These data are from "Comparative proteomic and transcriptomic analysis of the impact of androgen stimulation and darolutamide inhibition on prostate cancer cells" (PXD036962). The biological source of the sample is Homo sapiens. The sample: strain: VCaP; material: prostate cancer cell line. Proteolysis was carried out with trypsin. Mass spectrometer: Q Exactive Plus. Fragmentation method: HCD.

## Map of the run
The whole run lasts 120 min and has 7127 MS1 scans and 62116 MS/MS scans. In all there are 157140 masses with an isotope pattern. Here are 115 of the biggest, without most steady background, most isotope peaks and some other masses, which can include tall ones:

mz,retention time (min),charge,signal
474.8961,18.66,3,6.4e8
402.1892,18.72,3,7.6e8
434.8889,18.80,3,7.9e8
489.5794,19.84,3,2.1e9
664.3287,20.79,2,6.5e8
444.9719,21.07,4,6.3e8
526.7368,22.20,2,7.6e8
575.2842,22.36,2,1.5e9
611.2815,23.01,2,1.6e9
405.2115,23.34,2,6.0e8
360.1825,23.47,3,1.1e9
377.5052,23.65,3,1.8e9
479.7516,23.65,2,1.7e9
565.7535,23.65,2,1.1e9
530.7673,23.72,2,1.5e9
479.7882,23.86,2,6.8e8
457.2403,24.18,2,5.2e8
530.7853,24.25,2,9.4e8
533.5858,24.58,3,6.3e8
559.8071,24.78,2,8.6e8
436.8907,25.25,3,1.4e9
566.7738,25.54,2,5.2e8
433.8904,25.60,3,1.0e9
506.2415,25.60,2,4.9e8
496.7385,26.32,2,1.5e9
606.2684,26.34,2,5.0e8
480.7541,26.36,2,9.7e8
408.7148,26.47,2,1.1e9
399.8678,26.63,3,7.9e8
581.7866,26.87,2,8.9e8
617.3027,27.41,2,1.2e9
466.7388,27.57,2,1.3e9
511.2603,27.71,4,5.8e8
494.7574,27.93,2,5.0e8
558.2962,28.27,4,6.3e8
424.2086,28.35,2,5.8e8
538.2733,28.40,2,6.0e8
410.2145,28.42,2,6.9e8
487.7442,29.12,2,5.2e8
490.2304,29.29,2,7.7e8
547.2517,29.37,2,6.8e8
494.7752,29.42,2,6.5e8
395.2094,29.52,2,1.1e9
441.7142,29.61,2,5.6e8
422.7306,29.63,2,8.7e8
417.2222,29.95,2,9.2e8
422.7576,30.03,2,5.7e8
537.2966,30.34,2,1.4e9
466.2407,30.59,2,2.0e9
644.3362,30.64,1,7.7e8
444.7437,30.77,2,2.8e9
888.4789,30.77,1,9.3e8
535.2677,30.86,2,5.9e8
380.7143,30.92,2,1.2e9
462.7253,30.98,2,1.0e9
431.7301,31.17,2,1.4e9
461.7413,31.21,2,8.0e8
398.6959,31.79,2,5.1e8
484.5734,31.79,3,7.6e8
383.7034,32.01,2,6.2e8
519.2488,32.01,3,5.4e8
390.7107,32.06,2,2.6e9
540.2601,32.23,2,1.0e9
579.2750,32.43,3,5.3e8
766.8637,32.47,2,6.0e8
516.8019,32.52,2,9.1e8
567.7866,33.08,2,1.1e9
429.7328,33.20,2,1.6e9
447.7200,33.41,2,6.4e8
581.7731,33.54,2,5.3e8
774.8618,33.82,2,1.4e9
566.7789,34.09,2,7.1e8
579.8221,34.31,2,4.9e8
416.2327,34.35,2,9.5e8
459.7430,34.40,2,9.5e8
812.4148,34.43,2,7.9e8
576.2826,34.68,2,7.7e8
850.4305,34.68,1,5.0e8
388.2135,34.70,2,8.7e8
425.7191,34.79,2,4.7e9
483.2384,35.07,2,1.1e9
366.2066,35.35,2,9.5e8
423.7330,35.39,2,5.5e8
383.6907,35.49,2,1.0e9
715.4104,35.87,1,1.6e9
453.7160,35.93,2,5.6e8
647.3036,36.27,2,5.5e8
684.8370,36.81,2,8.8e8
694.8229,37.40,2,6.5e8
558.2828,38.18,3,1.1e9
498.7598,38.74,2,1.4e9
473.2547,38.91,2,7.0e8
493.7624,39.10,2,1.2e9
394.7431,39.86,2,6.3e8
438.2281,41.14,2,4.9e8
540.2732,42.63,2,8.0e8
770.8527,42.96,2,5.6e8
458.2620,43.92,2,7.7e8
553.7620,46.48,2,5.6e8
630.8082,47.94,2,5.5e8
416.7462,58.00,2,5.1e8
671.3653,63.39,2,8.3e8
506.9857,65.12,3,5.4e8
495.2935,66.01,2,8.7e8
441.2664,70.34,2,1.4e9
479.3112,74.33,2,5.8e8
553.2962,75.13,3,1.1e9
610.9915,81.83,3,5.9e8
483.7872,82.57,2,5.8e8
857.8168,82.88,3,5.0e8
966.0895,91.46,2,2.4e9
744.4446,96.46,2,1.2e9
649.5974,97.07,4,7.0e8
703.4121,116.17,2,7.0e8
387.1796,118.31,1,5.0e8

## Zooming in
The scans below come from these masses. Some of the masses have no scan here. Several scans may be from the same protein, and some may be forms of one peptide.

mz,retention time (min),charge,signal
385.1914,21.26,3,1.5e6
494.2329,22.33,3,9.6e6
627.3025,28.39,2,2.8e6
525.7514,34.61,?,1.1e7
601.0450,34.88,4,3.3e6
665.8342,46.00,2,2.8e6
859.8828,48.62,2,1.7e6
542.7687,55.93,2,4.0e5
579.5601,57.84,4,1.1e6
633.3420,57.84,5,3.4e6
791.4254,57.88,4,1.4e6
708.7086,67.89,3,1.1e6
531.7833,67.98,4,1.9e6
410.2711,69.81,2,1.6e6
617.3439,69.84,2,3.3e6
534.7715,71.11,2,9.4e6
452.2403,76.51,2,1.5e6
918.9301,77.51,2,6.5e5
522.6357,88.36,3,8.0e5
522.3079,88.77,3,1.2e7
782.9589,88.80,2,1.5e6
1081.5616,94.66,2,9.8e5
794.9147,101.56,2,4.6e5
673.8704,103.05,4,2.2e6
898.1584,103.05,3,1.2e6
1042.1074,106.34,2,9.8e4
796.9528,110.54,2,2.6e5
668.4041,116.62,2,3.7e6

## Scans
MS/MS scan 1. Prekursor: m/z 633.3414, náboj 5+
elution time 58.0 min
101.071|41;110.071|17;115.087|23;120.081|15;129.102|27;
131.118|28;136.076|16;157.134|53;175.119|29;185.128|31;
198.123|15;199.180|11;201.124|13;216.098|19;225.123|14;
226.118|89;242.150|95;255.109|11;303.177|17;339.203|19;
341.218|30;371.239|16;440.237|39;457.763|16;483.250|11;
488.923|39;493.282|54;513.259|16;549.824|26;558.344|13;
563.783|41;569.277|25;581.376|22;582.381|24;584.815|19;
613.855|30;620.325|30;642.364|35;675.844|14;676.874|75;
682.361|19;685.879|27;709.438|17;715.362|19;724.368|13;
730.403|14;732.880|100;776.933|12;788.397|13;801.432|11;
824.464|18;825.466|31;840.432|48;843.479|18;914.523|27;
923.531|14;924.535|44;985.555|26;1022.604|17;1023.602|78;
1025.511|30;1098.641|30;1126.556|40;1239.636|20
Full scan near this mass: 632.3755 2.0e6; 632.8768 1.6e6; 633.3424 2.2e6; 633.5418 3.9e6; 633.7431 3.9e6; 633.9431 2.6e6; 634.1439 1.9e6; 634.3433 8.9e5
Leading candidate: AIASLHHLAALQGSISQPQITGQGTLEHQR (confidence 0.99)
Peak identities: y1+ = 175.12, y2+ = 303.18, y3+ = 440.24, y4+ = 569.28, y5+ = 682.36, y7+ = 840.43, y9+ = 1025.51, y9++ = 513.26, y10+ = 1126.56, y10++ = 563.78, y11+ = 1239.64, y11++ = 620.33, y13++ = 732.88, y13+++ = 488.92, b2+ = 185.13, b7+ = 730.40, b8+ = 843.48, b9+ = 914.52, b9++ = 457.76, b10+ = 985.56, b10++ = 493.28, b11+ = 1098.64, b11++ = 549.82, b12++ = 613.86, b13++ = 642.36, b14++ = 685.88, y12-NH3++ = 675.84, y13-NH3++ = 724.37, y14-NH3++ = 788.40, b8-H2O+ = 825.47, b14-H2O++ = 676.87, b16-H2O++ = 776.93, a2+ = 157.13, int. QP-CO = 198.12, int. SL = 201.12, int. SQ = 216.10, int. QP = 226.12, int. PQI = 339.20, imm Q = 101.07, imm H = 110.07
Another precursor seems to contribute: LQVVDQPLPVR, 2+, precursor 632.38. Ions: b2+ = 242.15, b3+ = 341.22, y3+ = 371.24, y5+ = 581.38, y6+ = 709.44, y7+ = 824.46, y8+ = 923.53, y9+ = 1022.60

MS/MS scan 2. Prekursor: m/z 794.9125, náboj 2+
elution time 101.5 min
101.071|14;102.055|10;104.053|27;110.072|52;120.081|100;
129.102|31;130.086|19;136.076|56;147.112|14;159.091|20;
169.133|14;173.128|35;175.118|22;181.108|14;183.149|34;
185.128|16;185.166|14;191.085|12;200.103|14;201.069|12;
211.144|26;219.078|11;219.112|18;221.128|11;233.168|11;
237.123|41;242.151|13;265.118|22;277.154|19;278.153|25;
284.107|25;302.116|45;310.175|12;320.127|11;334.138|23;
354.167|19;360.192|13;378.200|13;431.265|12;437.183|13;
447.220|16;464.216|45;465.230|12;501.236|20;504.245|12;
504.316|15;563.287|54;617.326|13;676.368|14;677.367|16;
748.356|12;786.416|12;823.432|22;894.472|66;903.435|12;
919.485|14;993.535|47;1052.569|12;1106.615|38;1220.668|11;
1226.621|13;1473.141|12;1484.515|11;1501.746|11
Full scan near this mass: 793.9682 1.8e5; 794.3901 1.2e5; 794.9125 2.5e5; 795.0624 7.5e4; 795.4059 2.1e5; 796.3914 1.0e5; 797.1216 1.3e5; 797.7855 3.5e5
Leading candidate: MSTYLVAFIVGEMK (confidence 0.99)
Peak identities: y1+ = 147.11, y2+ = 278.15, y4+ = 464.22, y5+ = 563.29, y6+ = 676.37, y7+ = 823.43, y8+ = 894.47, y9+ = 993.54, y10+ = 1106.62, b2+ = 219.08, b3+ = 320.13, y1-H2O+ = 129.10, y1-NH3+ = 130.09, y12-NH3++ = 677.37, b2-H2O+ = 201.07, b3-H2O+ = 302.12, b7-H2O+ = 748.36, a2+ = 191.09, int. AF = 219.11, int. TY-CO = 237.12, int. TY = 265.12, int. YL = 277.15, int. TYL-H2O = 360.19, int. TYL = 378.20, int. LVAF = 431.27, int. STYL = 465.23, imm E = 102.06, imm M = 104.05, imm F = 120.08, imm Y = 136.08

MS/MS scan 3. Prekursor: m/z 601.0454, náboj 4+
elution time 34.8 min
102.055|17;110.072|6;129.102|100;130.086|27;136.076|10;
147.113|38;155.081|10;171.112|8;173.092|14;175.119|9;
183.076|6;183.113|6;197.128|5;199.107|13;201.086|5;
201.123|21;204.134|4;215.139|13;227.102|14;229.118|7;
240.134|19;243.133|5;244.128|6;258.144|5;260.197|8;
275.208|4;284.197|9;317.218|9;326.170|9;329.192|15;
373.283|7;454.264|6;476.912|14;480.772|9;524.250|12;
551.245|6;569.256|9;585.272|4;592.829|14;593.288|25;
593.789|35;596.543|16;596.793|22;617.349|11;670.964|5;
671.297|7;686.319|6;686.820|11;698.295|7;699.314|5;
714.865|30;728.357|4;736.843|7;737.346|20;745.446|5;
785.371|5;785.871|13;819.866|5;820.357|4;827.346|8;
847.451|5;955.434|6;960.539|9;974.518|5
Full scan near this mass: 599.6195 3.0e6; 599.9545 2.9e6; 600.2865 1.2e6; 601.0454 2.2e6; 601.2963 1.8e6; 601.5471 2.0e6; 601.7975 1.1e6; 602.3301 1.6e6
Leading candidate: EAEKEEEKPEVENDKEDLLK (confidence 0.90)
Peak identities: y1+ = 147.11, y2+ = 260.20, y3+ = 373.28, y5+ = 617.35, y6+ = 745.45, y8+ = 974.52, y12++ = 714.87, y12+++ = 476.91, b2+ = 201.09, y1-H2O+ = 129.10, y1-NH3+ = 130.09, b2-H2O+ = 183.08, b5-H2O+ = 569.26, b6-H2O+ = 698.30, b7-H2O+ = 827.35, b8-H2O+ = 955.43, b14-H2O++ = 819.87, b14-NH3++ = 820.36, a1+ = 102.06, a2+ = 173.09, precursor-H2O++++ = 596.54, precursor-NH3++++ = 596.79, int. PEV = 326.17, int. KPEV = 454.26

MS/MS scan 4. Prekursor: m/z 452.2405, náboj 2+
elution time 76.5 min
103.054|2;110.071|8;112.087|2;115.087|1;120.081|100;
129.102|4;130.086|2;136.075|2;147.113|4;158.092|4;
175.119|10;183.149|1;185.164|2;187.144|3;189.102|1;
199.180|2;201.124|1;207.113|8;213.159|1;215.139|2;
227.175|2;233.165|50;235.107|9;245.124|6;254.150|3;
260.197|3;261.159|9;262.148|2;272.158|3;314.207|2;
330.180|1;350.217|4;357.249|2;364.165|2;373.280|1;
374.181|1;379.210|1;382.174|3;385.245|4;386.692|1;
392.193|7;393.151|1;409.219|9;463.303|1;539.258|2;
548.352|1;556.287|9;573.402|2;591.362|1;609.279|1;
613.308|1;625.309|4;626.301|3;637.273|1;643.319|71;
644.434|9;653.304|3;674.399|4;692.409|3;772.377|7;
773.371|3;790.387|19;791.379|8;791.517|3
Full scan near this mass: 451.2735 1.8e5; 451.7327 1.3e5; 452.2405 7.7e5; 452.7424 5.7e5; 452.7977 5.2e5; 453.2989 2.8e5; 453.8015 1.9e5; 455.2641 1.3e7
Leading candidate: LFSFFSR (confidence 0.99)
Peak identities: y1+ = 175.12, y2+ = 262.15, y3+ = 409.22, y4+ = 556.29, y5+ = 643.32, y6+ = 790.39, b2+ = 261.16, y1-NH3+ = 158.09, y2-NH3+ = 245.12, y3-NH3+ = 392.19, y4-NH3+ = 539.26, y5-H2O+ = 625.31, y6-H2O+ = 772.38, y6-H2O++ = 386.69, b3-H2O+ = 330.18, a2+ = 233.17, int. FS-CO = 207.11, int. FS = 235.11, int. FSF-H2O = 364.17, int. FSF = 382.17, imm R-NH3 = 112.09, imm F = 120.08

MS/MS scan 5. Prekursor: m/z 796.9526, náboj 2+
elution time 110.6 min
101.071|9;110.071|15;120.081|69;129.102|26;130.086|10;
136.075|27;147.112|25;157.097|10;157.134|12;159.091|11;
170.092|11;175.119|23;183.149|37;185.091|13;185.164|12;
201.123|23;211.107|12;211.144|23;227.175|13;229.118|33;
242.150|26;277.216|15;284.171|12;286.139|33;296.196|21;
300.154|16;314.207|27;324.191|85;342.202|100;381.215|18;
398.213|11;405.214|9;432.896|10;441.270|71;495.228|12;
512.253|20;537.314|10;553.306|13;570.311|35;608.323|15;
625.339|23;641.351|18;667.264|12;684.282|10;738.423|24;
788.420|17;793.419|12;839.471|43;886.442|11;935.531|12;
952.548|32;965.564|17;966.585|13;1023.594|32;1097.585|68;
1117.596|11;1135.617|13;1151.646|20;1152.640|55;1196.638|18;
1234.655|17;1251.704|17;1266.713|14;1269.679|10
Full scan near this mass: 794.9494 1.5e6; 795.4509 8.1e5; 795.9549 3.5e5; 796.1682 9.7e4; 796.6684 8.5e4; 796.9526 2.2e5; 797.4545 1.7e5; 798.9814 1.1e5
Leading candidate: (fo)-ISIVEALTLLNNHK (confidence 0.90)
Peak identities: y1+ = 147.11, y2+ = 284.17, y3+ = 398.21, y4+ = 512.25, y5+ = 625.34, y6+ = 738.42, y7+ = 839.47, y8+ = 952.55, y9+ = 1023.59, y10+ = 1152.64, y11+ = 1251.70, b2+ = 229.12, b3+ = 342.20, b4+ = 441.27, b5+ = 570.31, b6+ = 641.35, y1-H2O+ = 129.10, y1-NH3+ = 130.09, y4-NH3+ = 495.23, y8-NH3+ = 935.53, y10-NH3+ = 1135.62, b2-H2O+ = 211.11, b3-H2O+ = 324.19, a2+ = 201.12, a3+ = 314.21, int. LL = 227.18, int. VEA = 300.15, imm H = 110.07

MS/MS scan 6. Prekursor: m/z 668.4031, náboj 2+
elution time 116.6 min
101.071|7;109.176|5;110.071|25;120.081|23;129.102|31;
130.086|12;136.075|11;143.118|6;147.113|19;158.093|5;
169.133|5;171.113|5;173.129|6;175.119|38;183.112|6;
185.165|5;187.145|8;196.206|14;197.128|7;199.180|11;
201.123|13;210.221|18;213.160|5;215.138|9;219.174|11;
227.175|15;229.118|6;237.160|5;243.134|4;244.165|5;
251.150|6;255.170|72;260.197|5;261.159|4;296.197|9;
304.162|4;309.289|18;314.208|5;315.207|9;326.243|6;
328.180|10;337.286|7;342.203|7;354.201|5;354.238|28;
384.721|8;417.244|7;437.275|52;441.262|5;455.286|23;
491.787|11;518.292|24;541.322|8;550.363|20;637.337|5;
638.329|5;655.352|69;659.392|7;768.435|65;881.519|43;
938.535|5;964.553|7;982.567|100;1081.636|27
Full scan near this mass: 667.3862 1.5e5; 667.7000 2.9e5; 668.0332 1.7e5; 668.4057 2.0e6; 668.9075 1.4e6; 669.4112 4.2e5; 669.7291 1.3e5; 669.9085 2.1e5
Leading candidate: (fo)-ILVTLLHTLER (confidence 0.90)
Peak identities: y1+ = 175.12, y2+ = 304.16, y3+ = 417.24, y4+ = 518.29, y5+ = 655.35, y5++ = 328.18, y6+ = 768.44, y6++ = 384.72, y7+ = 881.52, y7++ = 441.26, y8+ = 982.57, y8++ = 491.79, y9+ = 1081.64, y9++ = 541.32, b2+ = 255.17, b3+ = 354.24, b4+ = 455.29, y1-NH3+ = 158.09, y5-H2O+ = 637.34, y5-NH3+ = 638.33, y8-H2O+ = 964.55, b2-H2O+ = 237.16, b4-H2O+ = 437.28, b5-H2O+ = 550.36, a2+ = 227.18, a3+ = 326.24, precursor-H2O++ = 659.39, int. VT-CO = 173.13, int. VT-H2O = 183.11, int. LV-CO = 185.17, int. TL-CO = 187.15, int. TL-H2O = 197.13, int. VT = 201.12, int. LV = 213.16, int. TL = 215.14, int. LE = 243.13, int. LH = 251.15, int. LVT-H2O = 296.20, int. LVT = 314.21, imm H = 110.07

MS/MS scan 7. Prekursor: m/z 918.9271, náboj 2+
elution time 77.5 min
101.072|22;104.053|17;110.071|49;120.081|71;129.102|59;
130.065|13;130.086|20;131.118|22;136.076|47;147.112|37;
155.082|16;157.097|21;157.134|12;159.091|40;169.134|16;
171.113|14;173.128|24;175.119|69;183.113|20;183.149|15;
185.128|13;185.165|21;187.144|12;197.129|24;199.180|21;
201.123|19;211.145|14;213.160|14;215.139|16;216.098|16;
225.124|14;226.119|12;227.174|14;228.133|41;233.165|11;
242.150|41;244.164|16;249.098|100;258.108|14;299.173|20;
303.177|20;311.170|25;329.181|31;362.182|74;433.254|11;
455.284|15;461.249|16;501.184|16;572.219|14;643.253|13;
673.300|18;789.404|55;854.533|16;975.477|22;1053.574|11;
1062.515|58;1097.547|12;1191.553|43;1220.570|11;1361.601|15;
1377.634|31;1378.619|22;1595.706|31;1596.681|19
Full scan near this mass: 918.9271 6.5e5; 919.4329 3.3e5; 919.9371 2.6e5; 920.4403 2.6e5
Leading candidate: IQSMWESWGNNMVVR (confidence 0.99)
Peak identities: y1+ = 175.12, y7+ = 789.40, y8+ = 975.48, y9+ = 1062.52, y10+ = 1191.55, y11+ = 1377.63, y13+ = 1595.71, b2+ = 242.15, b3+ = 329.18, b2-NH3+ = 225.12, b3-H2O+ = 311.17, imm Q = 101.07, imm M = 104.05, imm W = 159.09

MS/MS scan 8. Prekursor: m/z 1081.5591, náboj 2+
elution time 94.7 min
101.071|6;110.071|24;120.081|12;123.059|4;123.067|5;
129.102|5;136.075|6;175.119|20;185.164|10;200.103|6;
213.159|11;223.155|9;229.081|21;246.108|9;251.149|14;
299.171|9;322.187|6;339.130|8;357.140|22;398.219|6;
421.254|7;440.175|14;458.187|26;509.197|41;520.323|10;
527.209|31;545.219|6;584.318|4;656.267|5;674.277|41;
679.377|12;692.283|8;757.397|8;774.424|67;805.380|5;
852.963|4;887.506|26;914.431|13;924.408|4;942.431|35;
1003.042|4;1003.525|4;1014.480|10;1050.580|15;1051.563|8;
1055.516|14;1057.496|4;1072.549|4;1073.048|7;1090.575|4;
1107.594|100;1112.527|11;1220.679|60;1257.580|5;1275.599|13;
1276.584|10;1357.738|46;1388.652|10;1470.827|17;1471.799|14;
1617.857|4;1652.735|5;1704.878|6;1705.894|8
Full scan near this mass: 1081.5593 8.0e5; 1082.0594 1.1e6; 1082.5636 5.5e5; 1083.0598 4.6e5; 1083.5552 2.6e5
Leading candidate: (fo)-EAQTSFLHLGYLPNQLFR (confidence 0.90)
Peak identities: y1+ = 175.12, y2+ = 322.19, y6+ = 774.42, y7+ = 887.51, y8+ = 1050.58, y9+ = 1107.59, y10+ = 1220.68, y11+ = 1357.74, y11++ = 679.38, y12+ = 1470.83, y14++ = 852.96, y17++ = 1003.04, b2+ = 229.08, b3+ = 357.14, b4+ = 458.19, b5+ = 545.22, b6+ = 692.28, b7+ = 805.38, b8+ = 942.43, b9+ = 1055.52, b10+ = 1112.53, b11+ = 1275.60, y6-NH3+ = 757.40, y9-NH3+ = 1090.58, b3-H2O+ = 339.13, b4-H2O+ = 440.18, b5-H2O+ = 527.21, b6-H2O+ = 674.28, b11-H2O+ = 1257.58, a8+ = 914.43, precursor-H2O++ = 1072.55, precursor-NH3++ = 1073.05, int. AQ = 200.10, int. LH-CO = 223.16, int. LH = 251.15, int. FLH = 398.22, int. LHLG = 421.25, imm Q = 101.07, imm H = 110.07, imm F = 120.08, imm Y = 136.08

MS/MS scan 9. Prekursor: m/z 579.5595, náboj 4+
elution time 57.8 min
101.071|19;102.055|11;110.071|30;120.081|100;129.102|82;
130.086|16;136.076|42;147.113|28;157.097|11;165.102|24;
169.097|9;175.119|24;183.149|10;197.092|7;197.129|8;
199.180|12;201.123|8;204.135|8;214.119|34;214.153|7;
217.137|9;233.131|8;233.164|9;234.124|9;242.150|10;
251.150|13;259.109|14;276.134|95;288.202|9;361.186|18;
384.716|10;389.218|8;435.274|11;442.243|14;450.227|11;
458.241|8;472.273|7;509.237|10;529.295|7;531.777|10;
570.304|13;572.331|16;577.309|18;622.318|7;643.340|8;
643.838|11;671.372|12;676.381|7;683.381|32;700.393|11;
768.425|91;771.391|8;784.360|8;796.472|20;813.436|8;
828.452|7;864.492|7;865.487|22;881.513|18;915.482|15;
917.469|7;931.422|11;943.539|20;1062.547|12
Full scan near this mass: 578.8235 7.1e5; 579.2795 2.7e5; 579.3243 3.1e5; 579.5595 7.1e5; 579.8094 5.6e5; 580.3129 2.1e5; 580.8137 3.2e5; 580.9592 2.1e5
Leading candidate: SPLHHAQQLQLFSQQHFLR (confidence 0.99)
Peak identities: y1+ = 175.12, y2+ = 288.20, y3+ = 435.27, y4+ = 572.33, y5+ = 700.39, y6+ = 828.45, y7+ = 915.48, y7++ = 458.24, y8+ = 1062.55, y8++ = 531.78, b6+ = 643.34, b7+ = 771.39, b8++ = 450.23, y10-NH3++ = 643.84, a2+ = 157.10, imm Q = 101.07, imm H = 110.07, imm F = 120.08
Another precursor seems to contribute: FQIPPNAELK, 2+, precursor 578.82. Ions: y1+ = 147.11, b2+ = 276.13, b3+ = 389.22, y6+ = 671.37, y7+ = 768.43, y8+ = 881.51

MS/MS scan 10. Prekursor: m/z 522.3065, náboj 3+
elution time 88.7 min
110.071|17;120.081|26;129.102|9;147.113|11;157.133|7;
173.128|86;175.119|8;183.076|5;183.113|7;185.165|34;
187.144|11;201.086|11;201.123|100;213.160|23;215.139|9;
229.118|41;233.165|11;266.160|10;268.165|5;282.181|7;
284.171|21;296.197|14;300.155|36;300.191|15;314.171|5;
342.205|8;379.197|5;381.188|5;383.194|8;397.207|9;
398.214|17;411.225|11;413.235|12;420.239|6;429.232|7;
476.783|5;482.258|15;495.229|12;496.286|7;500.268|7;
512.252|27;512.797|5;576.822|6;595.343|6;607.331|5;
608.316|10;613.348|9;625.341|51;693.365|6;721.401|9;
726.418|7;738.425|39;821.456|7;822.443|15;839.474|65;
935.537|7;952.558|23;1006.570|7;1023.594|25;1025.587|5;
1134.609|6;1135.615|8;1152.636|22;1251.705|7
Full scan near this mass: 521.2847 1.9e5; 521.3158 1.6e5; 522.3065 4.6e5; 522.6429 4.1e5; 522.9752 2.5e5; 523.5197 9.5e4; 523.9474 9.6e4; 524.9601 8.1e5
Against scan 5, this peptide measures about 27.99 Da lighter. Recurring here: that scan's y4+, y5+, y6+, y7+, y8+, y9+, y10+ and y11+. Shifted by that mass: that scan's b2+ to 201.12.
Leading candidate: ISIVEALTLLNNHK (confidence 0.99)
Peak identities: y1+ = 147.11, y2+ = 284.17, y3+ = 398.21, y4+ = 512.25, y5+ = 625.34, y6+ = 738.43, y7+ = 839.47, y7++ = 420.24, y8+ = 952.56, y8++ = 476.78, y9+ = 1023.59, y10+ = 1152.64, y10++ = 576.82, y11+ = 1251.71, y13++ = 726.42, b2+ = 201.12, y1-H2O+ = 129.10, y2-H2O+ = 266.16, y3-NH3+ = 381.19, y4-NH3+ = 495.23, y5-NH3+ = 608.32, y6-NH3+ = 721.40, y7-H2O+ = 821.46, y7-NH3+ = 822.44, y8-NH3+ = 935.54, y9-NH3+ = 1006.57, y10-NH3+ = 1135.62, b2-H2O+ = 183.11, b3-H2O+ = 296.20, b6-H2O+ = 595.34, a2+ = 173.13, int. EA-H2O = 183.08, int. IV-CO = 185.17, int. LT-CO = 187.14, int. EA = 201.09, int. IV = 213.16, int. LT = 215.14, int. VE = 229.12, int. SIV-H2O = 282.18, int. VEA = 300.16, int. SIV = 300.19, int. EAL = 314.17, int. IVE = 342.21, int. SIVE = 429.23, imm H = 110.07

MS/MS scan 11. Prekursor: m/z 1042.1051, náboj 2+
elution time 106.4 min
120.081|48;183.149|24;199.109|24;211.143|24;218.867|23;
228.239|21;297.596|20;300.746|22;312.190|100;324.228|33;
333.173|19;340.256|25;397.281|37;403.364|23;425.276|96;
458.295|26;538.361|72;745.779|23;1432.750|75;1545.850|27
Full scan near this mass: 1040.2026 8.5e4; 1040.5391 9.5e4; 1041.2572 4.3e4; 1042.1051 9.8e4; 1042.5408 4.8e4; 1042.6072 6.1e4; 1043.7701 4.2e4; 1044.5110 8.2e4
Leading candidate: TPIIIIPAATTSLITMLN(deam)AK (confidence 0.80) or anything else (confidence 0.20)
Peak identities: y3+ = 333.17, y14+ = 1432.75, y15+ = 1545.85, b2+ = 199.11, b3+ = 312.19, b4+ = 425.28, b5+ = 538.36, a4+ = 397.28, int. PI-CO = 183.15, int. PI = 211.14, int. PII = 324.23, int. III = 340.26

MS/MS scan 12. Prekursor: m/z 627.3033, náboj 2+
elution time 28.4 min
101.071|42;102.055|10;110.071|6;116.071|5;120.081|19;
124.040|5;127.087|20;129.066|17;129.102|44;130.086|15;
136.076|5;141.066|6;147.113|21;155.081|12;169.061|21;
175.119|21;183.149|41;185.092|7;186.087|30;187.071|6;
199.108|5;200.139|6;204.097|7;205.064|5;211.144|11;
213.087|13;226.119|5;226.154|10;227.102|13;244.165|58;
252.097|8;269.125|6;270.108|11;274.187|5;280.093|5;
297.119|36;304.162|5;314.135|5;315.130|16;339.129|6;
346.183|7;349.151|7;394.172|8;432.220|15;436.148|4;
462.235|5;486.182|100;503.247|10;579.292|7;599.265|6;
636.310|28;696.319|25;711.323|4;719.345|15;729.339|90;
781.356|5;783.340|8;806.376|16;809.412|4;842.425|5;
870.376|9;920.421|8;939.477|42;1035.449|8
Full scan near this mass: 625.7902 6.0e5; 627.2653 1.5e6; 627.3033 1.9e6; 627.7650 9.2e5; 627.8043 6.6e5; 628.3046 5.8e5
Leading candidate: EGQPIPESGDPK (confidence 0.99)
Peak identities: y1+ = 147.11, y2+ = 244.17, y5+ = 503.25, y7+ = 729.34, y8+ = 842.43, y9+ = 939.48, b2+ = 187.07, b3+ = 315.13, y1-H2O+ = 129.10, y1-NH3+ = 130.09, y2-H2O+ = 226.15, b2-H2O+ = 169.06, b3-H2O+ = 297.12, b4-H2O+ = 394.17, a1+ = 102.06, int. PES = 314.14, int. PESGD = 486.18, imm Q = 101.07
Another precursor seems to contribute: GPDNSM(ox)GFGAER, 2+, precursor 627.26. Ions: b2+ = 155.08, y1+ = 175.12, b3+ = 270.11, y2+ = 304.16, y4+ = 432.22, y5+ = 579.29, y6+ = 636.31, y7+ = 783.34, y8+ = 870.38

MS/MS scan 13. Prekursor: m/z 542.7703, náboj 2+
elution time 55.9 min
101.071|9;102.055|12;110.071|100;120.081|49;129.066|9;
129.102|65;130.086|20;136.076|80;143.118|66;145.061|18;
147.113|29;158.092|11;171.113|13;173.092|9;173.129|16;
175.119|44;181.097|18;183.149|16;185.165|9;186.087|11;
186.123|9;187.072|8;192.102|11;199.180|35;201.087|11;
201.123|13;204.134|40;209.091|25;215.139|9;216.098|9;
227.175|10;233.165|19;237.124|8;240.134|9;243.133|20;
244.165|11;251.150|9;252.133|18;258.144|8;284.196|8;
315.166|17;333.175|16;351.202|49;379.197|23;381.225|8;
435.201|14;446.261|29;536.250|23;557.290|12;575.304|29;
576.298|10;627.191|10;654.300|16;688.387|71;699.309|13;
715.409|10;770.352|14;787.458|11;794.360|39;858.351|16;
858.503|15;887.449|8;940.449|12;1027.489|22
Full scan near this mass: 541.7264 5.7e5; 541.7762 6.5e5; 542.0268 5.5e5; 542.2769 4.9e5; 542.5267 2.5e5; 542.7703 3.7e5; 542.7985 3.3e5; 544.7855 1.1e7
Leading candidate: LLGM(ox)SFMNR (confidence 0.90)
Peak identities: y1+ = 175.12, y5+ = 654.30, y7+ = 858.35, b2+ = 227.18, b3+ = 284.20, y1-NH3+ = 158.09, y7-CH4SO+ = 794.36, a2+ = 199.18, imm F = 120.08

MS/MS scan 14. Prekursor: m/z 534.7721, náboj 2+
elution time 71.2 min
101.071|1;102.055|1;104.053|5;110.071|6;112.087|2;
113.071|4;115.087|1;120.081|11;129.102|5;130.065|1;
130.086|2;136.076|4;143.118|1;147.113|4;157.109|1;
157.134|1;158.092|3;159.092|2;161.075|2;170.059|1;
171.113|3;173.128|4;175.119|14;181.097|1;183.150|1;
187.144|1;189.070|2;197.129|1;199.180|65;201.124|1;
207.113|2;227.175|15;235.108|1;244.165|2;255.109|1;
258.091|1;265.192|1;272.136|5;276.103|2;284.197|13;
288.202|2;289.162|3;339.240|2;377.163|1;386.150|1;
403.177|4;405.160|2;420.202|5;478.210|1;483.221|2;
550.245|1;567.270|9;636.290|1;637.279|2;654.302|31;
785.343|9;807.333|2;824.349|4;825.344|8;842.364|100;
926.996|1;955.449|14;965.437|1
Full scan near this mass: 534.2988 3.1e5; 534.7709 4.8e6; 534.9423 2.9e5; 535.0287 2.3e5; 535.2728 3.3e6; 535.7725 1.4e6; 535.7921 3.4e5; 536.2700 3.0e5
Compared with scan 13, the neutral mass is about 16.00 Da lighter. Shared peaks include scan 13's b2+, b3+, y1+ and y5+. Moved by the same mass: that scan's y7+ to 842.36.
Leading candidate: LLGMSFMNR (confidence 0.99)
Peak identities: y1+ = 175.12, y2+ = 289.16, y3+ = 420.20, y4+ = 567.27, y5+ = 654.30, y6+ = 785.34, y7+ = 842.36, y8+ = 955.45, b2+ = 227.18, b3+ = 284.20, y1-H2O+ = 157.11, y1-NH3+ = 158.09, y2-NH3+ = 272.14, y3-NH3+ = 403.18, y4-NH3+ = 550.25, y5-H2O+ = 636.29, y5-NH3+ = 637.28, y7-H2O+ = 824.35, y7-NH3+ = 825.34, a2+ = 199.18, int. LG-CO = 143.12, int. GM-CO = 161.08, int. LG = 171.11, int. GM = 189.07, int. SF-CO = 207.11, int. SF = 235.11, int. GMS-H2O = 258.09, int. GMS = 276.10, imm M = 104.05, imm R-NH3 = 112.09, imm F = 120.08

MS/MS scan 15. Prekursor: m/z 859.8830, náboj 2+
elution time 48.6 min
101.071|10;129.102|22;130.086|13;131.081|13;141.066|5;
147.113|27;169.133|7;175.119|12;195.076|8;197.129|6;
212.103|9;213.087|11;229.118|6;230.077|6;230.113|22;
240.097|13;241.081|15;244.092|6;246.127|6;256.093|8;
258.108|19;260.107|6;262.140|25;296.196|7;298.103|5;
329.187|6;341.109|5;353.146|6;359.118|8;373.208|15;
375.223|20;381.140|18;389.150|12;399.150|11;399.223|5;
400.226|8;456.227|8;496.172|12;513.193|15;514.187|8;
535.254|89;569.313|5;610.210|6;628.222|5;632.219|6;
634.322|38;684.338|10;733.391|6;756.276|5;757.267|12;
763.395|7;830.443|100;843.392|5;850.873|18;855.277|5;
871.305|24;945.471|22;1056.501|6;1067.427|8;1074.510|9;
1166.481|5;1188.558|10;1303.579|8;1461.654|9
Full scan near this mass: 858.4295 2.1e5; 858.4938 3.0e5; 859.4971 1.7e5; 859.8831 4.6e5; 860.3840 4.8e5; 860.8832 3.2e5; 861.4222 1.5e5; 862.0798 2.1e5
Leading candidate: QEGTDNEDPVVC(cam)LDK (confidence 0.99)
Peak identities: y1+ = 147.11, y2+ = 262.14, y3+ = 375.22, y4+ = 535.25, y5+ = 634.32, y6+ = 733.39, y7+ = 830.44, y8+ = 945.47, y9+ = 1074.51, y10+ = 1188.56, y11+ = 1303.58, y13+ = 1461.65, b2+ = 258.11, y1-H2O+ = 129.10, y1-NH3+ = 130.09, y9-H2O+ = 1056.50, b2-H2O+ = 240.10, b2-NH3+ = 241.08, b3-NH3+ = 298.10, b4-NH3+ = 399.15, b5-H2O+ = 513.19, b6-NH3+ = 628.22, b7-H2O+ = 756.28, b7-NH3+ = 757.27, b8-H2O+ = 871.31, b10-H2O+ = 1067.43, a1+ = 101.07, a2+ = 230.11, precursor-H2O++ = 850.87, int. PV-CO = 169.13, int. PV = 197.13, int. DP = 213.09, int. LD = 229.12, int. DN = 230.08, int. NE = 244.09, int. VC(cam) = 260.11, int. PVV = 296.20, int. DNE-H2O = 341.11, int. DNE = 359.12, int. C(cam)LD = 389.15, int. PVVC(cam) = 456.23, int. PVVC(cam)L = 569.31, int. PVVC(cam)LD = 684.34

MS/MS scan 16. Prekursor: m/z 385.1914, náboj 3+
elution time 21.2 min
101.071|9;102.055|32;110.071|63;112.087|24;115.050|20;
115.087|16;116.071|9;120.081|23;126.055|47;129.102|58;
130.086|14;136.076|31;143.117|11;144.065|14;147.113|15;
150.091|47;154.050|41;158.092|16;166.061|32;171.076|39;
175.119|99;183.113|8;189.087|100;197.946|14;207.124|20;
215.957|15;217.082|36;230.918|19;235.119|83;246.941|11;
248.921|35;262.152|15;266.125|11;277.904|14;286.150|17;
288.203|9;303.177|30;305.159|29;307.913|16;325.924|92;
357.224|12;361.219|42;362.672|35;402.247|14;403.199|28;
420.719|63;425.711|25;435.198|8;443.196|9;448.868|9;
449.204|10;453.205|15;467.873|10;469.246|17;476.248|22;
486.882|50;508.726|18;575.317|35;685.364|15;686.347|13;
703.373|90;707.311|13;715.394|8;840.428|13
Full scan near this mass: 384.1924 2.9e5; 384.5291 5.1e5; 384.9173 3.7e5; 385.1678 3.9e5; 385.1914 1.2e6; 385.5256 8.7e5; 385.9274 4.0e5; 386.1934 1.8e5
Leading candidate: SEPHQVDVSR (confidence 0.99)
Peak identities: y1+ = 175.12, y2+ = 262.15, y3+ = 361.22, y4+ = 476.25, y5+ = 575.32, y6+ = 703.37, y7+ = 840.43, y7++ = 420.72, y8++ = 469.25, b2+ = 217.08, y1-NH3+ = 158.09, y6-H2O+ = 685.36, y6-NH3+ = 686.35, a2+ = 189.09, imm Q = 101.07, imm E = 102.06, imm H = 110.07, imm R-NH3 = 112.09

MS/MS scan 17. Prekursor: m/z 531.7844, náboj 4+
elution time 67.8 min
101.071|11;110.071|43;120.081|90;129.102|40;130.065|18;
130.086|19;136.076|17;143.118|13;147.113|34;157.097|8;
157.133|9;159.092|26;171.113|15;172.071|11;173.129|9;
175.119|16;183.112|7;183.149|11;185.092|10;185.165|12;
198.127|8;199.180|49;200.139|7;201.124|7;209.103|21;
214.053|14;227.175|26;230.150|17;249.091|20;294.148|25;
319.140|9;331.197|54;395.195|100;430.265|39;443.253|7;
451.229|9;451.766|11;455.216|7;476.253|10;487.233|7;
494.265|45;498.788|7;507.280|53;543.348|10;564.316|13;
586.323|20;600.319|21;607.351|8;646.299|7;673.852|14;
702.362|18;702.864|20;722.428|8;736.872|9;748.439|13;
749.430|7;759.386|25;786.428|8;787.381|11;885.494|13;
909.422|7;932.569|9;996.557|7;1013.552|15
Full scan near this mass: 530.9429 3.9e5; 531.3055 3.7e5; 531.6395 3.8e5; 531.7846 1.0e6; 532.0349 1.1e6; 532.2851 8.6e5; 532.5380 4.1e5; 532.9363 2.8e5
Leading candidate: IIAHELAHQWFGNLVTM(ox)K (confidence 0.99)
Peak identities: y1+ = 147.11, y2+ = 294.15, y3+ = 395.20, y4+ = 494.27, y5+ = 607.35, b2+ = 227.18, b5+ = 564.32, b7+ = 748.44, b8+ = 885.49, b8++ = 443.25, b9+ = 1013.55, b9++ = 507.28, b10++ = 600.32, b11++ = 673.85, b12++ = 702.36, b13++ = 759.39, y1-H2O+ = 129.10, y1-NH3+ = 130.09, y2-CH4SO+ = 230.15, y3-CH4SO+ = 331.20, y4-CH4SO+ = 430.27, y4-H2O+ = 476.25, y5-CH4SO+ = 543.35, a2+ = 199.18, int. GN = 172.07, int. VT-CO = 173.13, int. VT-H2O = 183.11, int. VT = 201.12, int. AH = 209.10, int. TM(ox) = 249.09, int. FGN = 319.14, int. IAHE = 451.23, imm Q = 101.07, imm H = 110.07, imm F = 120.08, imm W = 159.09, b12++ 13C = 702.86

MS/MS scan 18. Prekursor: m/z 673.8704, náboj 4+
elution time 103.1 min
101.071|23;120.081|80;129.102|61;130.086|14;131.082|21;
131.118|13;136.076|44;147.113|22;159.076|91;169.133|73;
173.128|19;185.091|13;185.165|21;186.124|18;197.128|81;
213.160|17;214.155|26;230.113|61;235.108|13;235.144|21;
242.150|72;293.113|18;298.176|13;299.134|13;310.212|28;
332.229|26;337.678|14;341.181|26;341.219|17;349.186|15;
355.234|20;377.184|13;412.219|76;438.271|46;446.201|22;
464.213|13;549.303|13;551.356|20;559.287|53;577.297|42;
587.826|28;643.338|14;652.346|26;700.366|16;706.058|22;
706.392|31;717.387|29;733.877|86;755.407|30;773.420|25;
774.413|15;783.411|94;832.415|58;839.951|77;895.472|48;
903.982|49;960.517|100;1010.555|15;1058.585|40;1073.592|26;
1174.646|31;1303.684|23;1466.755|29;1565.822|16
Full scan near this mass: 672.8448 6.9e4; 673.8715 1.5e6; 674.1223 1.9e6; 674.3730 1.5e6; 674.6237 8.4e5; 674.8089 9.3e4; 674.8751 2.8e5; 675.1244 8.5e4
Leading candidate: TGAFSIPVIQIVYETLKDQQEGKK (confidence 0.99)
Peak identities: y1+ = 147.11, y3+ = 332.23, y6+ = 717.39, y7+ = 832.42, y8+ = 960.52, y9+ = 1073.59, y10+ = 1174.65, y10++ = 587.83, y11+ = 1303.68, y11++ = 652.35, y12+ = 1466.76, y12++ = 733.88, y13+ = 1565.82, y13++ = 783.41, y14++ = 839.95, y15++ = 903.98, y18++ = 1058.59, y18+++ = 706.06, b2+ = 159.08, b3+ = 230.11, b4+ = 377.18, b5+ = 464.21, b6+ = 577.30, b8+ = 773.42, y1-H2O+ = 129.10, y1-NH3+ = 130.09, y6-NH3+ = 700.37, y11-H2O++ = 643.34, y13-H2O++ = 774.41, y15-NH3++ = 895.47, b5-H2O+ = 446.20, b6-H2O+ = 559.29, b8-H2O+ = 755.41, a2+ = 131.08, a4+ = 349.19, a6+ = 549.30, int. PV-CO = 169.13, int. VI-CO = 185.17, int. GK = 186.12, int. PV = 197.13, int. VI = 213.16, int. IQ-CO = 214.16, int. FS = 235.11, int. IQ = 242.15, int. YE = 293.11, int. SIP = 298.18, int. IPV = 310.21, int. VIQ = 341.22, int. IQI = 355.23, int. PVIQ = 438.27, int. PVIQI = 551.36, imm Q = 101.07, imm F = 120.08, imm Y = 136.08, y18+++ 13C = 706.39

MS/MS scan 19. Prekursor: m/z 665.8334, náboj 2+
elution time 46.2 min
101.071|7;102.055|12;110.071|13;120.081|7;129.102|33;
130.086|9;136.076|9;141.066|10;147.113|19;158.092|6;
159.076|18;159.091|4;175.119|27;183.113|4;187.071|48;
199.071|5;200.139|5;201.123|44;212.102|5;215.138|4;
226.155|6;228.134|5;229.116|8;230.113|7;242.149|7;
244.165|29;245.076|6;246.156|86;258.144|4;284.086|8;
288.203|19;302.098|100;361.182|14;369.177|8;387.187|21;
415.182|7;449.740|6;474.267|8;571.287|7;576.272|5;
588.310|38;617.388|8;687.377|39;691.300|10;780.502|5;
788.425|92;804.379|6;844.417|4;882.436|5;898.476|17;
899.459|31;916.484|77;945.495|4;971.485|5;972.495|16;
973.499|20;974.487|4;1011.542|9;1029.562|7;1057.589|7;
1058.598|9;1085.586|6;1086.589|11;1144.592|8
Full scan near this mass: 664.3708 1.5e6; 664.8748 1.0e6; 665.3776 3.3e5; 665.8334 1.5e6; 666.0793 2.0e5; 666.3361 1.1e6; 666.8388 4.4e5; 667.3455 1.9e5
Leading candidate: GEDIQTVNIDAR (confidence 0.99)
Peak identities: y1+ = 175.12, y2+ = 246.16, y3+ = 361.18, y4+ = 474.27, y5+ = 588.31, y6+ = 687.38, y7+ = 788.43, y8+ = 916.48, y9+ = 1029.56, y10+ = 1144.59, b2+ = 187.07, b3+ = 302.10, b4+ = 415.18, y1-NH3+ = 158.09, y5-NH3+ = 571.29, y8-H2O+ = 898.48, y8-NH3+ = 899.46, y8-H2O++ = 449.74, b3-H2O+ = 284.09, a2+ = 159.08, a4+ = 387.19, int. TV-H2O = 183.11, int. NI-CO = 200.14, int. TV = 201.12, int. QT-H2O = 212.10, int. NI = 228.13, int. DI = 229.12, int. QT = 230.11, int. IQ = 242.15, int. ED = 245.08, imm Q = 101.07, imm E = 102.06

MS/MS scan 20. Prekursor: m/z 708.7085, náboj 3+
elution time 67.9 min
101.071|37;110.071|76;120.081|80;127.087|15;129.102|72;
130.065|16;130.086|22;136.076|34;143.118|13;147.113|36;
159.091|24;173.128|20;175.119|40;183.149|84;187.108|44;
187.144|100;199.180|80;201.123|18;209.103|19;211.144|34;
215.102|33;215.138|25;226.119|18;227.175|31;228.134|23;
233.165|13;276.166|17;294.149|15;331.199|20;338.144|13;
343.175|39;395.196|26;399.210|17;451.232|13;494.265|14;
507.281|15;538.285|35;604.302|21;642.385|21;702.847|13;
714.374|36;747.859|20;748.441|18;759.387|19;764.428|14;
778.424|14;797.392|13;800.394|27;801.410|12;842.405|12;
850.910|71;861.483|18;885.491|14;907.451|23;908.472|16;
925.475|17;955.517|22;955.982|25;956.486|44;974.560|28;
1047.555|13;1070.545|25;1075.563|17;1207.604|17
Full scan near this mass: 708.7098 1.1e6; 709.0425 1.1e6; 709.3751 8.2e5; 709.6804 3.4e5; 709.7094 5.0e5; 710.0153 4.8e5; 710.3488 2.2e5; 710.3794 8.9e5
Same neutral mass as scan 17, at another charge and at about the same time. Recurring here: scan 17's b7+, b8+, b9++, b13++, y1+, y2+, y3+ and y4+.
Leading candidate: IIAHELAHQWFGNLVTM(ox)K (confidence 0.99)
Peak identities: y1+ = 147.11, y2+ = 294.15, y3+ = 395.20, y4+ = 494.27, y8+ = 925.48, b2+ = 227.18, b7+ = 748.44, b8+ = 885.49, b9++ = 507.28, b13++ = 759.39, y1-H2O+ = 129.10, y1-NH3+ = 130.09, y3-CH4SO+ = 331.20, y8-CH4SO+ = 861.48, a2+ = 199.18, int. AHE = 338.14, int. IAHE = 451.23, imm Q = 101.07, imm H = 110.07, imm F = 120.08, imm W = 159.09
Another precursor seems to contribute: TLPLTGSTFHDQIAMLSHR, 3+, precursor 709.03. Ions: y1+ = 175.12, b2+ = 215.14, y3+ = 399.21, y6+ = 714.37, y8+ = 955.52, y9+ = 1070.55, y10+ = 1207.60

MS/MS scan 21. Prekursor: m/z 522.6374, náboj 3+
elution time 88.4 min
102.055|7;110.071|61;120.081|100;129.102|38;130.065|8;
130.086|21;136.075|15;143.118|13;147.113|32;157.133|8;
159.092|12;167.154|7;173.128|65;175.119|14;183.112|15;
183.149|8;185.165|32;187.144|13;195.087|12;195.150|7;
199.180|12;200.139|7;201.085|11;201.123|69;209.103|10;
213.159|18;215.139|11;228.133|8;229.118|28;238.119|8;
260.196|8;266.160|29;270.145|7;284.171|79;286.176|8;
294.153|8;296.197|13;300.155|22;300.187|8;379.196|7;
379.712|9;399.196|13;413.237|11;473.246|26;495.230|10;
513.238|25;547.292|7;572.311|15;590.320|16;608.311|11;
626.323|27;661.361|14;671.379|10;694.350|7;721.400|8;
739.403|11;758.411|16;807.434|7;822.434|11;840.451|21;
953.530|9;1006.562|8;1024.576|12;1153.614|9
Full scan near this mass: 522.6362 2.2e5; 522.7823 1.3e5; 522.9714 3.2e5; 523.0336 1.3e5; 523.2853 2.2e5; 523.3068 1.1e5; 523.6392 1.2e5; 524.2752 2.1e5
Against scan 10, the neutral mass is about 0.99 Da heavier. Recurring here: scan 10's b2+, y1+ and y2+. Moved by the same mass: that scan's y3+ to 399.20, y4+ to 513.24, y5+ to 626.32, y6+ to 739.40, y7+ to 840.45.
Leading candidate: ISIVEALTLLNN(deam)HK (confidence 0.98)
Peak identities: y1+ = 147.11, y2+ = 284.17, y3+ = 399.20, y4+ = 513.24, y5+ = 626.32, y6+ = 739.40, y7+ = 840.45, y8+ = 953.53, y9+ = 1024.58, y10+ = 1153.61, b2+ = 201.12, y1-H2O+ = 129.10, y1-NH3+ = 130.09, y2-H2O+ = 266.16, y4-H2O+ = 495.23, y7-H2O+ = 822.43, y9-H2O+ = 1006.56, b2-H2O+ = 183.11, b3-H2O+ = 296.20, a2+ = 173.13, int. IV-CO = 185.17, int. LT-CO = 187.14, int. LN-CO = 200.14, int. EA = 201.09, int. IV = 213.16, int. LT = 215.14, int. LN = 228.13, int. VE = 229.12, int. ALT = 286.18, int. VEA = 300.16, int. IVEA = 413.24, imm E = 102.06, imm H = 110.07

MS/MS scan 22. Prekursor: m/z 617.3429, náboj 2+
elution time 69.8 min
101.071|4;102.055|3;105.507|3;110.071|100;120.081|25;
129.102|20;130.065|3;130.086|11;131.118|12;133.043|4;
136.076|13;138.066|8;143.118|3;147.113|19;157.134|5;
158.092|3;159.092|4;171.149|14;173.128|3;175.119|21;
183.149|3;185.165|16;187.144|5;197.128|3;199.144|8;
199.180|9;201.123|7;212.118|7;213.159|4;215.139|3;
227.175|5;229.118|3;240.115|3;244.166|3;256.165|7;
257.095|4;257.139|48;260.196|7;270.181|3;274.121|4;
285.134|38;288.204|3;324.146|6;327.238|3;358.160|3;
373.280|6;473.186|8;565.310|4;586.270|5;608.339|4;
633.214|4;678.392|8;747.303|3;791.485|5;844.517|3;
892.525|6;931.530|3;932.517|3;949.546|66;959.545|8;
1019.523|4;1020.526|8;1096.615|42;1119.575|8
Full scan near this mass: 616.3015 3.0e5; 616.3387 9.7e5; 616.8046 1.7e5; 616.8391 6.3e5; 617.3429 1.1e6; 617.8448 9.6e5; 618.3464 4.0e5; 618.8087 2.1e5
Leading candidate: HFGTILNYLR (confidence 0.99)
Peak identities: y1+ = 175.12, y2+ = 288.20, y4+ = 565.31, y5+ = 678.39, y6+ = 791.49, y7+ = 892.53, y8+ = 949.55, y9+ = 1096.62, b2+ = 285.13, y1-NH3+ = 158.09, y8-H2O+ = 931.53, y8-NH3+ = 932.52, b3-H2O+ = 324.15, a2+ = 257.14, precursor-H2O++ = 608.34, int. TI-CO = 187.14, int. TI-H2O = 197.13, int. IL-CO = 199.18, int. TI = 215.14, int. IL = 227.18, imm H = 110.07, imm F = 120.08, imm Y = 136.08

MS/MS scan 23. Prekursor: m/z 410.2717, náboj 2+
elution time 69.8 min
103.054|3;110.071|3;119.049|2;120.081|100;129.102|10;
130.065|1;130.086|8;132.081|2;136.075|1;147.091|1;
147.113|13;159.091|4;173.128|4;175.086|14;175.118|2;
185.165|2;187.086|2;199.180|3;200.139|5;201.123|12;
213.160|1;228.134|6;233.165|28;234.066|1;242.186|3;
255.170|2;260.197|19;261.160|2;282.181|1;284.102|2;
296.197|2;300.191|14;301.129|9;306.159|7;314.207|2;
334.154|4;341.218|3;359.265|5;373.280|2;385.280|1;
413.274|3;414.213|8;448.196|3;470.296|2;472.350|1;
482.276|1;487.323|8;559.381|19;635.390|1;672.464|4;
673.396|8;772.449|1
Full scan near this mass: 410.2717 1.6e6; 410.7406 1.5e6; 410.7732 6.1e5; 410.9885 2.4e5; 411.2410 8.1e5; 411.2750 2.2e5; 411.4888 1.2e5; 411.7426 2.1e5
Leading candidate: FISLVLK (confidence 0.65) or FLVTVIK (confidence 0.20) or FLSIVLK (confidence 0.10)
Peak identities for the first candidate: y1+ = 147.11, y2+ = 260.20, y3+ = 359.27, y4+ = 472.35, y5+ = 559.38, y6+ = 672.46, b2+ = 261.16, y1-H2O+ = 129.10, y1-NH3+ = 130.09, y2-H2O+ = 242.19, a2+ = 233.17, int. IS-CO = 173.13, int. LV-CO = 185.17, int. IS = 201.12, int. LV = 213.16, int. SLV-H2O = 282.18, int. ISL-H2O = 296.20, int. SLV = 300.19, int. ISL = 314.21, int. ISLV = 413.27, imm F = 120.08

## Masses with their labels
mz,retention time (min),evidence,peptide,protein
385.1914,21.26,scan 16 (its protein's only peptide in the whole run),SEPHQVDVSR,TAF5L (rests on one peptide)
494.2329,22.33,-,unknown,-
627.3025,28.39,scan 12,EGQPIPESGDPK,SIPA1
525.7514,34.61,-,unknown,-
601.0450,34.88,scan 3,EAEKEEEKPEVENDKEDLLK,NCOR2
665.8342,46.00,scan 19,GEDIQTVNIDAR,KIAA1217
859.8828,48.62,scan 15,QEGTDNEDPVVC(cam)LDK,KIAA1217
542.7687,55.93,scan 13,LLGM(ox)SFMNR,LNPEP
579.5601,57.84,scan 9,SPLHHAQQLQLFSQQHFLR,TNRC18
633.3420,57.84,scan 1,AIASLHHLAALQGSISQPQITGQGTLEHQR,INTS10
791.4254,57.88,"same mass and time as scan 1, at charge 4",AIASLHHLAALQGSISQPQITGQGTLEHQR,INTS10
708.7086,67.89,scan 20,IIAHELAHQWFGNLVTM(ox)K,LNPEP
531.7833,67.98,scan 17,IIAHELAHQWFGNLVTM(ox)K,LNPEP
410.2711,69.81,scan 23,FISLVLK (uncertain),"PPP6R2 (or a close relative), if the peptide is right"
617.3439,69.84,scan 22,HFGTILNYLR,TNFAIP1 (or a close relative)
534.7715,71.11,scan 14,LLGMSFMNR,LNPEP
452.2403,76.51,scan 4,LFSFFSR,RILPL1
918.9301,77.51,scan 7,IQSMWESWGNNMVVR,TNRC18
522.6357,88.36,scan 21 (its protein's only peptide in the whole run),ISIVEALTLLNN(deam)HK,NDUFAF4 (rests on one peptide)
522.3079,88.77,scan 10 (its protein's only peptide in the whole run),ISIVEALTLLNNHK,NDUFAF4 (rests on one peptide)
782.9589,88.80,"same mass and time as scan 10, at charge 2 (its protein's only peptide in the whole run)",ISIVEALTLLNNHK,NDUFAF4 (rests on one peptide)
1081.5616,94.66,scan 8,(fo)-EAQTSFLHLGYLPNQLFR,DDX1
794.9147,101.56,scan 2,MSTYLVAFIVGEMK,LNPEP
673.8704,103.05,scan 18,TGAFSIPVIQIVYETLKDQQEGKK,DDX1
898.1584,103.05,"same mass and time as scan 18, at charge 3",TGAFSIPVIQIVYETLKDQQEGKK,DDX1
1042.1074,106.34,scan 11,TPIIIIPAATTSLITMLN(deam)AK (uncertain),"CDC73, if the peptide is right"
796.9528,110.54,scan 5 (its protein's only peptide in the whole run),(fo)-ISIVEALTLLNNHK,NDUFAF4 (rests on one peptide)
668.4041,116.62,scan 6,(fo)-ILVTLLHTLER,ACAT2

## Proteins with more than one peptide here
- Scans 2, 13, 14, 17 and 20: 3 peptides of Leucyl-cystinyl aminopeptidase (LNPEP, Q9UIQ6). These scans cover residues 76-84, 354-367 and 461-478 of its 1025 residues.
- Scans 7 and 9: 2 peptides of Trinucleotide repeat-containing gene 18 protein (TNRC18, O15417). These scans cover residues 891-909 and 2841-2855 of its 2968 residues.
- Scans 8 and 18: 2 peptides of ATP-dependent RNA helicase DDX1 (DDX1, Q92499). These scans cover residues 53-76 and 721-738 of its 740 residues.
- Scans 15 and 19: 2 peptides of Sickle tail protein homolog (KIAA1217, Q5T5P2). These scans cover residues 1408-1419 and 1426-1440 of its 1943 residues.